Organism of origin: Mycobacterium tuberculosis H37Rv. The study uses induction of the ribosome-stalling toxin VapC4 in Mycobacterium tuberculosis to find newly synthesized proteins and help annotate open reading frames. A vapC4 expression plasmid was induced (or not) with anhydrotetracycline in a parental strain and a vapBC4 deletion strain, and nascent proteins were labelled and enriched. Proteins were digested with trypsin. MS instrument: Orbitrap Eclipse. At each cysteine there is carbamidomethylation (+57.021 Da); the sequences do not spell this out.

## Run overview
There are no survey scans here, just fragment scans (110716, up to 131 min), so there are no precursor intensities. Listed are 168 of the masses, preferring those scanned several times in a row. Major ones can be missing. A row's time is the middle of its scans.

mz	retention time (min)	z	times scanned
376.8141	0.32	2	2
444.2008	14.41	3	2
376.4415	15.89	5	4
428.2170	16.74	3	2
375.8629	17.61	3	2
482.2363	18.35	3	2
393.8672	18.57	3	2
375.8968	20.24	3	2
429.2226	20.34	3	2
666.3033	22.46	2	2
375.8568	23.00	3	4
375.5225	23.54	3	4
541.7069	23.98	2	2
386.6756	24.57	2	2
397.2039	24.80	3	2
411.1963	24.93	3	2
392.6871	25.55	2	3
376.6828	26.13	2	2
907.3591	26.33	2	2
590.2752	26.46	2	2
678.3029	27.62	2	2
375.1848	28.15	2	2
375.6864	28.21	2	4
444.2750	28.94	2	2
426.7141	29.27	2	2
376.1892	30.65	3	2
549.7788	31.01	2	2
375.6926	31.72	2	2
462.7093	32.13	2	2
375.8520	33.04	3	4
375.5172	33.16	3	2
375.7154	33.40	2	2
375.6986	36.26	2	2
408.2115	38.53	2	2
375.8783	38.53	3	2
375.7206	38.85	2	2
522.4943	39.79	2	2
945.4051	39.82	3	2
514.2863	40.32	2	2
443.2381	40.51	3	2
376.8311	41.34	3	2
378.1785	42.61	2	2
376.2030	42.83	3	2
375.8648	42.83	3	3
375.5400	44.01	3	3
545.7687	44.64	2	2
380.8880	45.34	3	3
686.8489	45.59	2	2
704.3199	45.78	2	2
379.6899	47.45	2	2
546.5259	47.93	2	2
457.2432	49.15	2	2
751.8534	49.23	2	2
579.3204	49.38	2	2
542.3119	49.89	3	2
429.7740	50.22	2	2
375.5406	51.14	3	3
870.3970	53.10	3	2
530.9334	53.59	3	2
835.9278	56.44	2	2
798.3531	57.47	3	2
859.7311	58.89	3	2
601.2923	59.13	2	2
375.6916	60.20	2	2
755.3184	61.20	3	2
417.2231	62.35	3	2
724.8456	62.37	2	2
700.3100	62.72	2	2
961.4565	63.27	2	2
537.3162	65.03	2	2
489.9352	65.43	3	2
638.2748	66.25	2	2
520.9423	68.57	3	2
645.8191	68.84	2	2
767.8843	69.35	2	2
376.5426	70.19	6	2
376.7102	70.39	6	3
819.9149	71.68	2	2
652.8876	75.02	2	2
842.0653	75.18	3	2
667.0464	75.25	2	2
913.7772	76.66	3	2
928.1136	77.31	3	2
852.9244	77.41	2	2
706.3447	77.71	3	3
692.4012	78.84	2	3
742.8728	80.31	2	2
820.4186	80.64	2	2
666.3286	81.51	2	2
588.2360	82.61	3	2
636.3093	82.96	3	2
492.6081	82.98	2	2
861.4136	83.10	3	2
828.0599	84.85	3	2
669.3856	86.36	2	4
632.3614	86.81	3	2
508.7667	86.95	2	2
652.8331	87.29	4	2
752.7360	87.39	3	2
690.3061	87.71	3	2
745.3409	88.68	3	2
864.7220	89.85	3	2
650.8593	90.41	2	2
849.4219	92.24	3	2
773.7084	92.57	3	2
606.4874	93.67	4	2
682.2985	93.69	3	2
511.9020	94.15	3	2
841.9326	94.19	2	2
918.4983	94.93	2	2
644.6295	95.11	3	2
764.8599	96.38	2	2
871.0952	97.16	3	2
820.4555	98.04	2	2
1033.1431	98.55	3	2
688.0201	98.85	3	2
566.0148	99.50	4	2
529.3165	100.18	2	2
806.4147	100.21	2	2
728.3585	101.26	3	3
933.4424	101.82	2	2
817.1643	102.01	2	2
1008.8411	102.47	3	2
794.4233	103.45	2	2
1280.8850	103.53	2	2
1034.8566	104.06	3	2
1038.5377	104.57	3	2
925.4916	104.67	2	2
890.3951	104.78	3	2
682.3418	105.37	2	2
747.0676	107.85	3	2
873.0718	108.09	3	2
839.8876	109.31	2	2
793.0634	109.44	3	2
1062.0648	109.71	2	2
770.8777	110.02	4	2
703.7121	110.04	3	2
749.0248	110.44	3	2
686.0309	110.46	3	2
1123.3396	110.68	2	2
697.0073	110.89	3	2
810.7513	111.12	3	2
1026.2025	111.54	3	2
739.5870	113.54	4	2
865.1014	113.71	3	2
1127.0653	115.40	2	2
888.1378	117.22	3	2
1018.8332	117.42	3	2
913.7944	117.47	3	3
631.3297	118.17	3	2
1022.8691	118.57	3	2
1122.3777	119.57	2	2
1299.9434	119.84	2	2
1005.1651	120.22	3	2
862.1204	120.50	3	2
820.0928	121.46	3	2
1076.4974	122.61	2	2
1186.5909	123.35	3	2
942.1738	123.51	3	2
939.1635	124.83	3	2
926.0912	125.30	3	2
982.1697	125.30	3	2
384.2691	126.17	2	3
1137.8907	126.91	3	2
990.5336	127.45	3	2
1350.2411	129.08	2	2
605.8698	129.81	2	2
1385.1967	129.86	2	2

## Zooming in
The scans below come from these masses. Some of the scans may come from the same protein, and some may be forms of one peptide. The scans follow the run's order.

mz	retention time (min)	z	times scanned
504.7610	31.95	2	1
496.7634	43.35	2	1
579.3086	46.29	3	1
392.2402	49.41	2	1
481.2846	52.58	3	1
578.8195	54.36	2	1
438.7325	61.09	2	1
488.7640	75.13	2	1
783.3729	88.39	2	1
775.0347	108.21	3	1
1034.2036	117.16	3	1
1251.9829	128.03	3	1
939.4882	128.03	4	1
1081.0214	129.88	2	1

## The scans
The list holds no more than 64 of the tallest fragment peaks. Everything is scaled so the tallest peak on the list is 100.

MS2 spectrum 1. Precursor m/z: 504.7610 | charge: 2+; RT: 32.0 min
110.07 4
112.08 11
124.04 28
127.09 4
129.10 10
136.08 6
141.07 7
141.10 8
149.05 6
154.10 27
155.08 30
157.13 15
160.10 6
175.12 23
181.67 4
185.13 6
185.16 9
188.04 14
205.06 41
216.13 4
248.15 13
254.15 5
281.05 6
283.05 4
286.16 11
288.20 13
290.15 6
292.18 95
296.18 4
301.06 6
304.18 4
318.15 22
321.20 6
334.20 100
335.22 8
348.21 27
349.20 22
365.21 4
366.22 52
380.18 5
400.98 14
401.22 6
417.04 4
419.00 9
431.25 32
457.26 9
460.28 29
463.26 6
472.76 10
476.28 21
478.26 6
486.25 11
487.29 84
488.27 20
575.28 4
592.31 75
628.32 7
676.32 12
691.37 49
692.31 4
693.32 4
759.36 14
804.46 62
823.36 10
Assignment: GM[+15.9949]LVSTQTR (confident, 99%)
Protein: N-acetylmuramoyl-L-alanine amidase CwlM (cwlM, L7N653)
Peak annotations: 141.07 is b2-CH4SO | 175.12 is y1 | 205.06 is b2 | 254.15 is b3-CH4SO | 290.15 is a3 | 318.15 is b3 | 472.76 is precursor-CH4SO++ | 575.28 is y5-NH3 | 592.31 is y5 | 691.37 is y6 | 804.46 is y7

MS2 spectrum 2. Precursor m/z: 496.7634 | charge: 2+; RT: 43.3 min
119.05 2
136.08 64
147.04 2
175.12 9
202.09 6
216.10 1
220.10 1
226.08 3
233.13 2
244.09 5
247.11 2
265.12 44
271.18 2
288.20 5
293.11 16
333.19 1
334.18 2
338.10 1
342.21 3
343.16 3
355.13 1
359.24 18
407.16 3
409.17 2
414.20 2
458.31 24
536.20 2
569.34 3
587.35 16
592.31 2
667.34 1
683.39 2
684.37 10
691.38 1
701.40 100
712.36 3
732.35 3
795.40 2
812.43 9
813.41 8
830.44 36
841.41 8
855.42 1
Against scan 1, this peptide measures about 16.00 Da lighter. Shared peaks include that scan's y1, y5 and y6.
Assignment: GMLVSTQTR (fairly confident, 90%)
Protein: N-acetylmuramoyl-L-alanine amidase CwlM (cwlM, L7N653)
Peak annotations: 175.12 is y1 | 592.31 is y5 | 691.38 is y6
Likely co-fragmented peptide: YENEVALR, charge 2, m/z 497.25; its peaks: 288.20 is y2 | 293.11 is b2 | 359.24 is y3 | 407.16 is b3 | 458.31 is y4 | 536.20 is b4 | 587.35 is y5 | 701.40 is y6 | 830.44 is y7

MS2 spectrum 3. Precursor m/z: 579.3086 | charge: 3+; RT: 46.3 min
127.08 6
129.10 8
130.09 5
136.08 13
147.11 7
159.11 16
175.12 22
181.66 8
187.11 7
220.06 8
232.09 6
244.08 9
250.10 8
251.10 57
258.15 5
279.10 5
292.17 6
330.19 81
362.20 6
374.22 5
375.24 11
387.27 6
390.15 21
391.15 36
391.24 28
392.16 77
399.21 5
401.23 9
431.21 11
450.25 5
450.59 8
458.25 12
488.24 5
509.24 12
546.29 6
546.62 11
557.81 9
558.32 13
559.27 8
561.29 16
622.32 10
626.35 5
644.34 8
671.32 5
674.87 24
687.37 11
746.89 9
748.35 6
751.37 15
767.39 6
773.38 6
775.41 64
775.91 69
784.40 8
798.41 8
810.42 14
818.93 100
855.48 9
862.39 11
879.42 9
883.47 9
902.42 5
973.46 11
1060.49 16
Assignment: VSGGSPHAIREEELVR (confident, 99%)
Protein: N-acetylmuramoyl-L-alanine amidase CwlM (cwlM, L7N653)
Peak annotations: 159.11 is a2 | 175.12 is y1 | 187.11 is b2 | 387.27 is y3 | 546.29 is b11++ | 557.81 is y9++ | 626.35 is y10++ | 674.87 is y11++ | 746.89 is y13++ | 775.41 is y14++ | 775.91 is y14++ iso1 | 810.42 is y15-NH3++ | 818.93 is y15++
Likely co-fragmented peptide: DYQELM[+15.9949]NTK, charge 2, m/z 579.26; its peaks: 147.11 is y1 | 279.10 is b2 | 362.20 is y3 | 509.24 is y4 | 622.32 is y5 | 751.37 is y6 | 879.42 is y7

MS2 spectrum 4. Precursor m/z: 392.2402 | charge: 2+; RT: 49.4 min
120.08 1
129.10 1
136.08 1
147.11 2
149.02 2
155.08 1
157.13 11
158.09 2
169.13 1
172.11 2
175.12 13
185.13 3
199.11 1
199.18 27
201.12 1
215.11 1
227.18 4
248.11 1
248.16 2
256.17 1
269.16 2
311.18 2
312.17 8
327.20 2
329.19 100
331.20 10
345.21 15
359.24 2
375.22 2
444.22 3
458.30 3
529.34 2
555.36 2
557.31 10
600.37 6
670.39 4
Assignment: IIIDPGR (confident, 98%)
Protein: N-acetylmuramoyl-L-alanine amidase CwlM (cwlM, L7N653)
Peak annotations: 155.08 is int(PG) | 158.09 is y1-NH3 | 175.12 is y1 | 199.18 is a2 | 215.11 is y2-NH3 | 227.18 is b2 | 311.18 is y3-H2O | 312.17 is y3-NH3 | 329.19 is y3 | 444.22 is y4 | 557.31 is y5 | 670.39 is y6

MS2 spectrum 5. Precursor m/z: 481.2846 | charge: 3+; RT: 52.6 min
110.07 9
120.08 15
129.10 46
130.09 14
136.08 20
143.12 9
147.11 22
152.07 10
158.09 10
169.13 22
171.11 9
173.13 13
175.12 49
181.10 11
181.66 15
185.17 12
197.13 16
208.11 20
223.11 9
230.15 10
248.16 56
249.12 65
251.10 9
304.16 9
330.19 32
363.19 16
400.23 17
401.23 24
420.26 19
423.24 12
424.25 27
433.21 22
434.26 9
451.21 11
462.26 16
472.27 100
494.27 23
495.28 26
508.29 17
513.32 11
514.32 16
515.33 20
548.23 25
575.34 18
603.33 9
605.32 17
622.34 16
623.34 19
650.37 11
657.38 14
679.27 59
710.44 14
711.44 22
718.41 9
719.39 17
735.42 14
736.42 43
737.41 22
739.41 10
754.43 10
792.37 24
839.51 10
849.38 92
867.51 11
Assignment: KLRPGDSLLVDTK (confident, 99%)
Protein: Proteasome-associated ATPase (mpa, P9WQN5)
Peak annotations: 129.10 is y1-H2O | 130.09 is y1-NH3 | 147.11 is y1 | 230.15 is y2-H2O | 248.16 is y2 | 363.19 is y3 | 434.26 is b8++ | 462.26 is y4 | 575.34 is y5 | 650.37 is b6-NH3 | 657.38 is y12++ | 736.42 is b7-H2O | 737.41 is b7-NH3 | 754.43 is b7 | 839.51 is a8 | 867.51 is b8
Likely co-fragmented peptide: IGIMDEER, charge 2, m/z 481.73; its peaks: 171.11 is b2 | 175.12 is y1 | 304.16 is y2 | 433.21 is y3 | 548.23 is y4 | 679.27 is y5 | 849.38 is y7

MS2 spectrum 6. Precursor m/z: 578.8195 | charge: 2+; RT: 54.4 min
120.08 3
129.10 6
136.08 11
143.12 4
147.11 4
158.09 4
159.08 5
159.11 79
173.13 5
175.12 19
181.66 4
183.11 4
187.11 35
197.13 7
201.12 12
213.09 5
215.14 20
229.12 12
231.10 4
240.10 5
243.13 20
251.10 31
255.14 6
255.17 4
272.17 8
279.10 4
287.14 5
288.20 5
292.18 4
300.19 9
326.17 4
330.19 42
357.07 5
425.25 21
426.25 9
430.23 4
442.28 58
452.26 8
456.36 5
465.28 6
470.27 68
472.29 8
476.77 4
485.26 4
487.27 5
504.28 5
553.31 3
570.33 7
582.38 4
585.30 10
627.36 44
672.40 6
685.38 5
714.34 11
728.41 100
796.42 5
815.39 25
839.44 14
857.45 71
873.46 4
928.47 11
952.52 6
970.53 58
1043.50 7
Assignment: SVLETGQPGLR (confident, 99%)
Protein: Proteasome-associated ATPase (mpa, P9WQN5)
Peak annotations: 158.09 is y1-NH3 | 159.08 is int(TG) | 159.11 is a2 | 175.12 is y1 | 187.11 is b2 | 213.09 is int(ET-H2O) | 215.14 is int(LE-CO) | 231.10 is int(ET) | 243.13 is int(LE) | 287.14 is int(TGQ) | 288.20 is y2 | 300.19 is b3 | 425.25 is y4-NH3 | 442.28 is y4 | 476.77 is y9-H2O++ | 553.31 is y5-NH3 | 570.33 is y5 | 627.36 is y6 | 728.41 is y7 | 839.44 is y8-H2O | 857.45 is y8 | 952.52 is y9-H2O | 970.53 is y9

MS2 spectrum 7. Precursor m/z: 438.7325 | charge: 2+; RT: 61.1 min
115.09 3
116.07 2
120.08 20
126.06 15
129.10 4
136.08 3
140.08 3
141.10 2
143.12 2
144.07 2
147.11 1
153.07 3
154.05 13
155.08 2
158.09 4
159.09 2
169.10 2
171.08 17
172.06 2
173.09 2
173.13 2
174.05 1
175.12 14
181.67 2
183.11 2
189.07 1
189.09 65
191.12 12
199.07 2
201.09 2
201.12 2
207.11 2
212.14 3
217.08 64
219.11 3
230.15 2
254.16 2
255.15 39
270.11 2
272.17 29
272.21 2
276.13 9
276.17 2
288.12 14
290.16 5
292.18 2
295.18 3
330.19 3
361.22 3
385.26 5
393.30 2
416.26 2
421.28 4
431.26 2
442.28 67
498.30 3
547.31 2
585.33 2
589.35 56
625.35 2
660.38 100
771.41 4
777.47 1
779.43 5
Assignment: SEAFGIPR (confident, 99%)
Protein: Proteasome-associated ATPase (mpa, P9WQN5)
Peak annotations: 120.08 is imm. F | 158.09 is y1-NH3 | 173.09 is int(EA-CO) | 175.12 is y1 | 189.09 is a2 | 191.12 is int(AF-CO) | 199.07 is b2-H2O | 201.09 is int(EA) | 217.08 is b2 | 219.11 is int(AF) | 254.16 is y2-H2O | 255.15 is y2-NH3 | 270.11 is b3-H2O | 272.17 is y2 | 276.13 is int(AFG) | 288.12 is b3 | 295.18 is y5++ | 385.26 is y3 | 442.28 is y4 | 589.35 is y5 | 660.38 is y6 | 771.41 is y7-H2O

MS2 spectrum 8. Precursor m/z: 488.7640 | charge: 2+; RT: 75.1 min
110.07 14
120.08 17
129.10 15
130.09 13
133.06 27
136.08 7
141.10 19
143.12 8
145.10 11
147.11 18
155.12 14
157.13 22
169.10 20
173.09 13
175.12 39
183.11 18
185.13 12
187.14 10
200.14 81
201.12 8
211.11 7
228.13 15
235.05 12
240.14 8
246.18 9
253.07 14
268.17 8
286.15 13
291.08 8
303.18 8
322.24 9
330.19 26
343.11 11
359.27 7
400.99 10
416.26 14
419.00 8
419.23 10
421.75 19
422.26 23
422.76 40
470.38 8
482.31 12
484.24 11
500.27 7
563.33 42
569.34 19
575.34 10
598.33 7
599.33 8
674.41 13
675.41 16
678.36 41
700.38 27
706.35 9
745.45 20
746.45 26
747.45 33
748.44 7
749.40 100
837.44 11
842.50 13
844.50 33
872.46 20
Assignment: NLADFIQR (confident, 99%)
Protein: N-acetylmuramoyl-L-alanine amidase CwlM (cwlM, L7N653)
Peak annotations: 120.08 is imm. F | 175.12 is y1 | 200.14 is a2 | 211.11 is b2-NH3 | 228.13 is b2 | 286.15 is y2-NH3 | 303.18 is y2 | 416.26 is y3 | 563.33 is y4 | 678.36 is y5 | 749.40 is y6
Likely co-fragmented peptide: MPAVTDLVK, charge 2, m/z 487.27; its peaks: 147.11 is y1 | 246.18 is y2 | 359.27 is y3 | 575.34 is y5 | 674.41 is y6 | 745.45 is y7 | 842.50 is y8

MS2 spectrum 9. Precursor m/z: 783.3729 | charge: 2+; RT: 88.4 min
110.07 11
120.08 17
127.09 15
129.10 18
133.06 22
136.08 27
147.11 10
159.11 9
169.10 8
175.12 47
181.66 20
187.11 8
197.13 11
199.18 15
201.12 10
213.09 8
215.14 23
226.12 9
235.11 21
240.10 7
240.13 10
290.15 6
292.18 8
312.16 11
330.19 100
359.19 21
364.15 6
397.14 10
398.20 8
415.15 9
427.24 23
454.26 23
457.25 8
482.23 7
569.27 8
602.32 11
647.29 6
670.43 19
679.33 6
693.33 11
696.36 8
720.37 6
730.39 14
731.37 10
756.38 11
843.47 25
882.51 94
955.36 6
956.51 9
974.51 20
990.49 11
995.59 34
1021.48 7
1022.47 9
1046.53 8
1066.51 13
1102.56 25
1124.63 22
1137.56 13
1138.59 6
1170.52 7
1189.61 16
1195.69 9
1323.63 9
Assignment: DFNSGAMIQNVVDR (confident, 99%)
Protein: Proteasome-associated ATPase (mpa, P9WQN5)
Peak annotations: 120.08 is imm. F | 175.12 is y1 | 235.11 is a2 | 290.15 is y2 | 602.32 is y5 | 730.39 is y6 | 843.47 is y7 | 956.51 is y8-H2O | 974.51 is y8 | 1102.56 is y10 | 1189.61 is y11
Likely co-fragmented peptide: VSANAELPDTLPAIR, charge 2, m/z 783.93; its peaks: 187.11 is b2 | 670.43 is y6 | 882.51 is y8 | 995.59 is y9 | 1124.63 is y10

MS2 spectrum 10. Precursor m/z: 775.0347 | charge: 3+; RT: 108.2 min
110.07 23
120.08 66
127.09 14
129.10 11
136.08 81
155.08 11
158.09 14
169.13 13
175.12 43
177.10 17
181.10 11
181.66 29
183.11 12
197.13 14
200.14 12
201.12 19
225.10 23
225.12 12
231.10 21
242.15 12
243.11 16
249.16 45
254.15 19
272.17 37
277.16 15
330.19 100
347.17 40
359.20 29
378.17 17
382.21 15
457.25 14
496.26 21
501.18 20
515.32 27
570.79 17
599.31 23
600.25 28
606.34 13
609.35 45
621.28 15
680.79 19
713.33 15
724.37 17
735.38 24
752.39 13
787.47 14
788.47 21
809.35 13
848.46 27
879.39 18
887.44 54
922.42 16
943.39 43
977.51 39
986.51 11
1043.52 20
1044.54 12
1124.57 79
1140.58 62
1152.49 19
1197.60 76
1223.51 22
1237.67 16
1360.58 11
Assignment: YLTEFLPVHADDLAEFDGDR (fairly confident, 90%)
Protein: Proteasome-associated ATPase (mpa, P9WQN5)
Peak annotations: 110.07 is imm. H | 120.08 is imm. F | 136.08 is imm. Y | 158.09 is y1-NH3 | 175.12 is y1 | 249.16 is a2 | 277.16 is b2 | 347.17 is y3 | 378.17 is int(TEF) | 680.79 is y12++ | 809.35 is y7 | 922.42 is y8 | 1152.49 is y10 | 1223.51 is y11 | 1360.58 is y12
Likely co-fragmented peptide: SHM[+15.9949]EVLDDLNAIGFANGVGPGVYDIHSPR, charge 4, m/z 774.88; its peaks: 225.10 is b2 | 272.17 is y2 | 359.20 is y3 | 496.26 is y4 | 501.18 is b4 | 600.25 is b5 | 609.35 is y5 | 713.33 is b6 | 724.37 is y6 | 887.44 is y7 | 943.39 is b8 | 986.51 is y8 | 1043.52 is y9 | 1140.58 is y10 | 1197.60 is y11

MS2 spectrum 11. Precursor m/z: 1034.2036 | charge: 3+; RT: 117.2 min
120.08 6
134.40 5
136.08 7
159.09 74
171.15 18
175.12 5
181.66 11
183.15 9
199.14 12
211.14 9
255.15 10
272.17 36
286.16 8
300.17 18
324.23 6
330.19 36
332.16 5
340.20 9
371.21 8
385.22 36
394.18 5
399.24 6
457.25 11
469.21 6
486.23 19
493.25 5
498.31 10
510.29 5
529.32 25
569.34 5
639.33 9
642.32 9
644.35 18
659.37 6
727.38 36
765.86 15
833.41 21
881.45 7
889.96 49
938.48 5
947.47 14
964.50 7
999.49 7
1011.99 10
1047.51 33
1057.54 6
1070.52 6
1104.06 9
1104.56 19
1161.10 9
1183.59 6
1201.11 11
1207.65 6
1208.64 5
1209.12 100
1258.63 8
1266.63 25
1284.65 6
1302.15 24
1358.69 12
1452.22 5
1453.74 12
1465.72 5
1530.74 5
Assignment: VVWLADPLIAEDLPDGLPEALNDDTRPR (confident, 99%)
Protein: Proteasome-associated ATPase (mpa, P9WQN5)
Peak annotations: 159.09 is imm. W | 171.15 is a2 | 175.12 is y1 | 183.15 is int(PL-CO) | 199.14 is b2 | 211.14 is int(PL) | 272.17 is y2 | 286.16 is int(VW) | 300.17 is int(WL) | 324.23 is int(PLI) | 371.21 is int(WLA) | 385.22 is b3 | 399.24 is int(VWL) | 486.23 is int(WLAD) | 498.31 is b4 | 529.32 is y4 | 569.34 is b5 | 639.33 is int(PLIAED) | 642.32 is y11++ | 644.35 is y5 | 727.38 is y13++ | 833.41 is y15++ | 881.45 is y16-NH3++ | 889.96 is y16++ | 947.47 is y17++ | 1011.99 is y18++ | 1047.51 is y19++ | 1057.54 is y9 | 1104.06 is y20++ | 1104.56 is y20++ iso1 | 1209.12 is y22++ | 1266.63 is y23++ | 1302.15 is y24++ | 1358.69 is y25++ | 1453.74 is y13

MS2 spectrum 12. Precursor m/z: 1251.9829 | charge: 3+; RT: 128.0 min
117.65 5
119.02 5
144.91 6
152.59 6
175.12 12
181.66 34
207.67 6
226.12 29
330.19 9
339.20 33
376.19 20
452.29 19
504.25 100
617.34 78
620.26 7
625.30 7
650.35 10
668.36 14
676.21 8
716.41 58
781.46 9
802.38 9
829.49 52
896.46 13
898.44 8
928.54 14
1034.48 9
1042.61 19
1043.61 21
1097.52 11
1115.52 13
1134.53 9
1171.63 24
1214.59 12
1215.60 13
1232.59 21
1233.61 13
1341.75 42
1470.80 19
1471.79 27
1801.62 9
Assignment: GTGVSSDVETTVVPQLLSEIDGVEGLENVIVIGASNR (fairly confident, 90%)
Protein: Proteasome-associated ATPase (mpa, P9WQN5)
Peak annotations: 175.12 is y1 | 226.12 is int(PQ) | 339.20 is int(PQL) | 376.19 is y3 | 452.29 is int(PQLL) | 504.25 is y5 | 617.34 is y6 | 668.36 is int(PQLLSE) | 716.41 is y7 | 829.49 is y8 | 928.54 is y9 | 1042.61 is y10 | 1043.61 is y10 iso1 | 1115.52 is b12-H2O | 1171.63 is y11 | 1214.59 is b13-H2O | 1215.60 is b13-H2O iso1 | 1232.59 is b13 | 1341.75 is y13 | 1470.80 is y14

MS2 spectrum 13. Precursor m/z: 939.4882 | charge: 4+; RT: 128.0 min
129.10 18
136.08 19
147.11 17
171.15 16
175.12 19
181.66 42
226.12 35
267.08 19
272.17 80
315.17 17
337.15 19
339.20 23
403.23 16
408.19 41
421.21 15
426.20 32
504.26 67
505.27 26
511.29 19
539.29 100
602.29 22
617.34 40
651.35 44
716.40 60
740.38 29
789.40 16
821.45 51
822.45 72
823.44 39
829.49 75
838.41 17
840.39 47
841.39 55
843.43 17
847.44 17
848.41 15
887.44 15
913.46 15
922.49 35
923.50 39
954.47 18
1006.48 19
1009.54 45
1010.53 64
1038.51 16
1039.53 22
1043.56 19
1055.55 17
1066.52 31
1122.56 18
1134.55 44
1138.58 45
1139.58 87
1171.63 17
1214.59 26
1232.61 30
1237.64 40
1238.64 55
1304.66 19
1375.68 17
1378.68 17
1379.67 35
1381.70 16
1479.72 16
Assignment: GTGVSSDVETTVVPQLLSEIDGVEGLENVIVIGASNR with an M+1 precursor (doubtful, 35%) or GTGVSSDVETTVVPQ[+0.9840]LLSEIDGVEGLENVIVIGASNR (doubtful, 20%)
Protein: Proteasome-associated ATPase (mpa, P9WQN5), if the peptide is right
Peak annotations for the first candidate: 175.12 is y1 | 315.17 is b4 | 504.26 is y5 | 617.34 is y6 | 716.40 is y7 | 829.49 is y8 | 1171.63 is y11 | 1214.59 is b13-H2O | 1232.61 is b13

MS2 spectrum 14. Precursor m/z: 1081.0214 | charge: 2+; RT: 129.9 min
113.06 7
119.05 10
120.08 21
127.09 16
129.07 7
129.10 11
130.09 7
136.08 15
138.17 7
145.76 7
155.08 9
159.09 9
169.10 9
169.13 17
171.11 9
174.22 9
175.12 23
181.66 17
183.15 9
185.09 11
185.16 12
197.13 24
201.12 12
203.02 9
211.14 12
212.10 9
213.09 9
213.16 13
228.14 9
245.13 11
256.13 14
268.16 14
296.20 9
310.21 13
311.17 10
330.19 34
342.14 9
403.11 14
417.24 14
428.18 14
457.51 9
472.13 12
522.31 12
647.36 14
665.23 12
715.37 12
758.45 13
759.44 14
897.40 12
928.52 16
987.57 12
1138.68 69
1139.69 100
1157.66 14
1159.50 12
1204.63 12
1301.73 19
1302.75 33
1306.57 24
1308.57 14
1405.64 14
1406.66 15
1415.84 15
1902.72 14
Assignment: ASEGTPVIVFFDEMDSIFR with an M+1 precursor (fairly confident, 90%)
Protein: Proteasome-associated ATPase (mpa, P9WQN5)
Peak annotations: 120.08 is imm. F | 175.12 is y1 | 428.18 is b5-H2O | 522.31 is y4 | 897.40 is y7 | 1159.50 is y9 | 1306.57 is y10 | 1405.64 is y11

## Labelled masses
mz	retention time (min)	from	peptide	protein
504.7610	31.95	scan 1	GM[+15.9949]LVSTQTR	cwlM
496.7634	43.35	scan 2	GMLVSTQTR	cwlM
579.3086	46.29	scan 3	VSGGSPHAIREEELVR	cwlM
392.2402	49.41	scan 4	IIIDPGR	cwlM
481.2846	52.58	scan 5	KLRPGDSLLVDTK	mpa
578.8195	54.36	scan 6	SVLETGQPGLR	mpa
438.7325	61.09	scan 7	SEAFGIPR	mpa
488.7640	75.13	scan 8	NLADFIQR	cwlM
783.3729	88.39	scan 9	DFNSGAMIQNVVDR	mpa
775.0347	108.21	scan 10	YLTEFLPVHADDLAEFDGDR	mpa
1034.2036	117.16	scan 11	VVWLADPLIAEDLPDGLPEALNDDTRPR	mpa
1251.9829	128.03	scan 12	GTGVSSDVETTVVPQLLSEIDGVEGLENVIVIGASNR	mpa
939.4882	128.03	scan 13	GTGVSSDVETTVVPQLLSEIDGVEGLENVIVIGASNR with an M+1 precursor (only a guess)	mpa, if the peptide is right
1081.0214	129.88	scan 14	ASEGTPVIVFFDEMDSIFR with an M+1 precursor	mpa

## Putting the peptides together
- Scans 1, 2, 3, 4 and 8: 4 peptides of N-acetylmuramoyl-L-alanine amidase CwlM (cwlM, L7N653). These scans cover residues 167-182, 193-199, 300-307 and 350-358 of its 406 residues.
- Scans 5, 6, 7, 9, 10, 11, 12 and 14: 8 peptides of Proteasome-associated ATPase (mpa, P9WQN5). These scans cover residues 7-14, 185-225, 360-378, 381-417, 452-471, 512-525 and 533-543 of its 609 residues. Scan 13 may belong here too.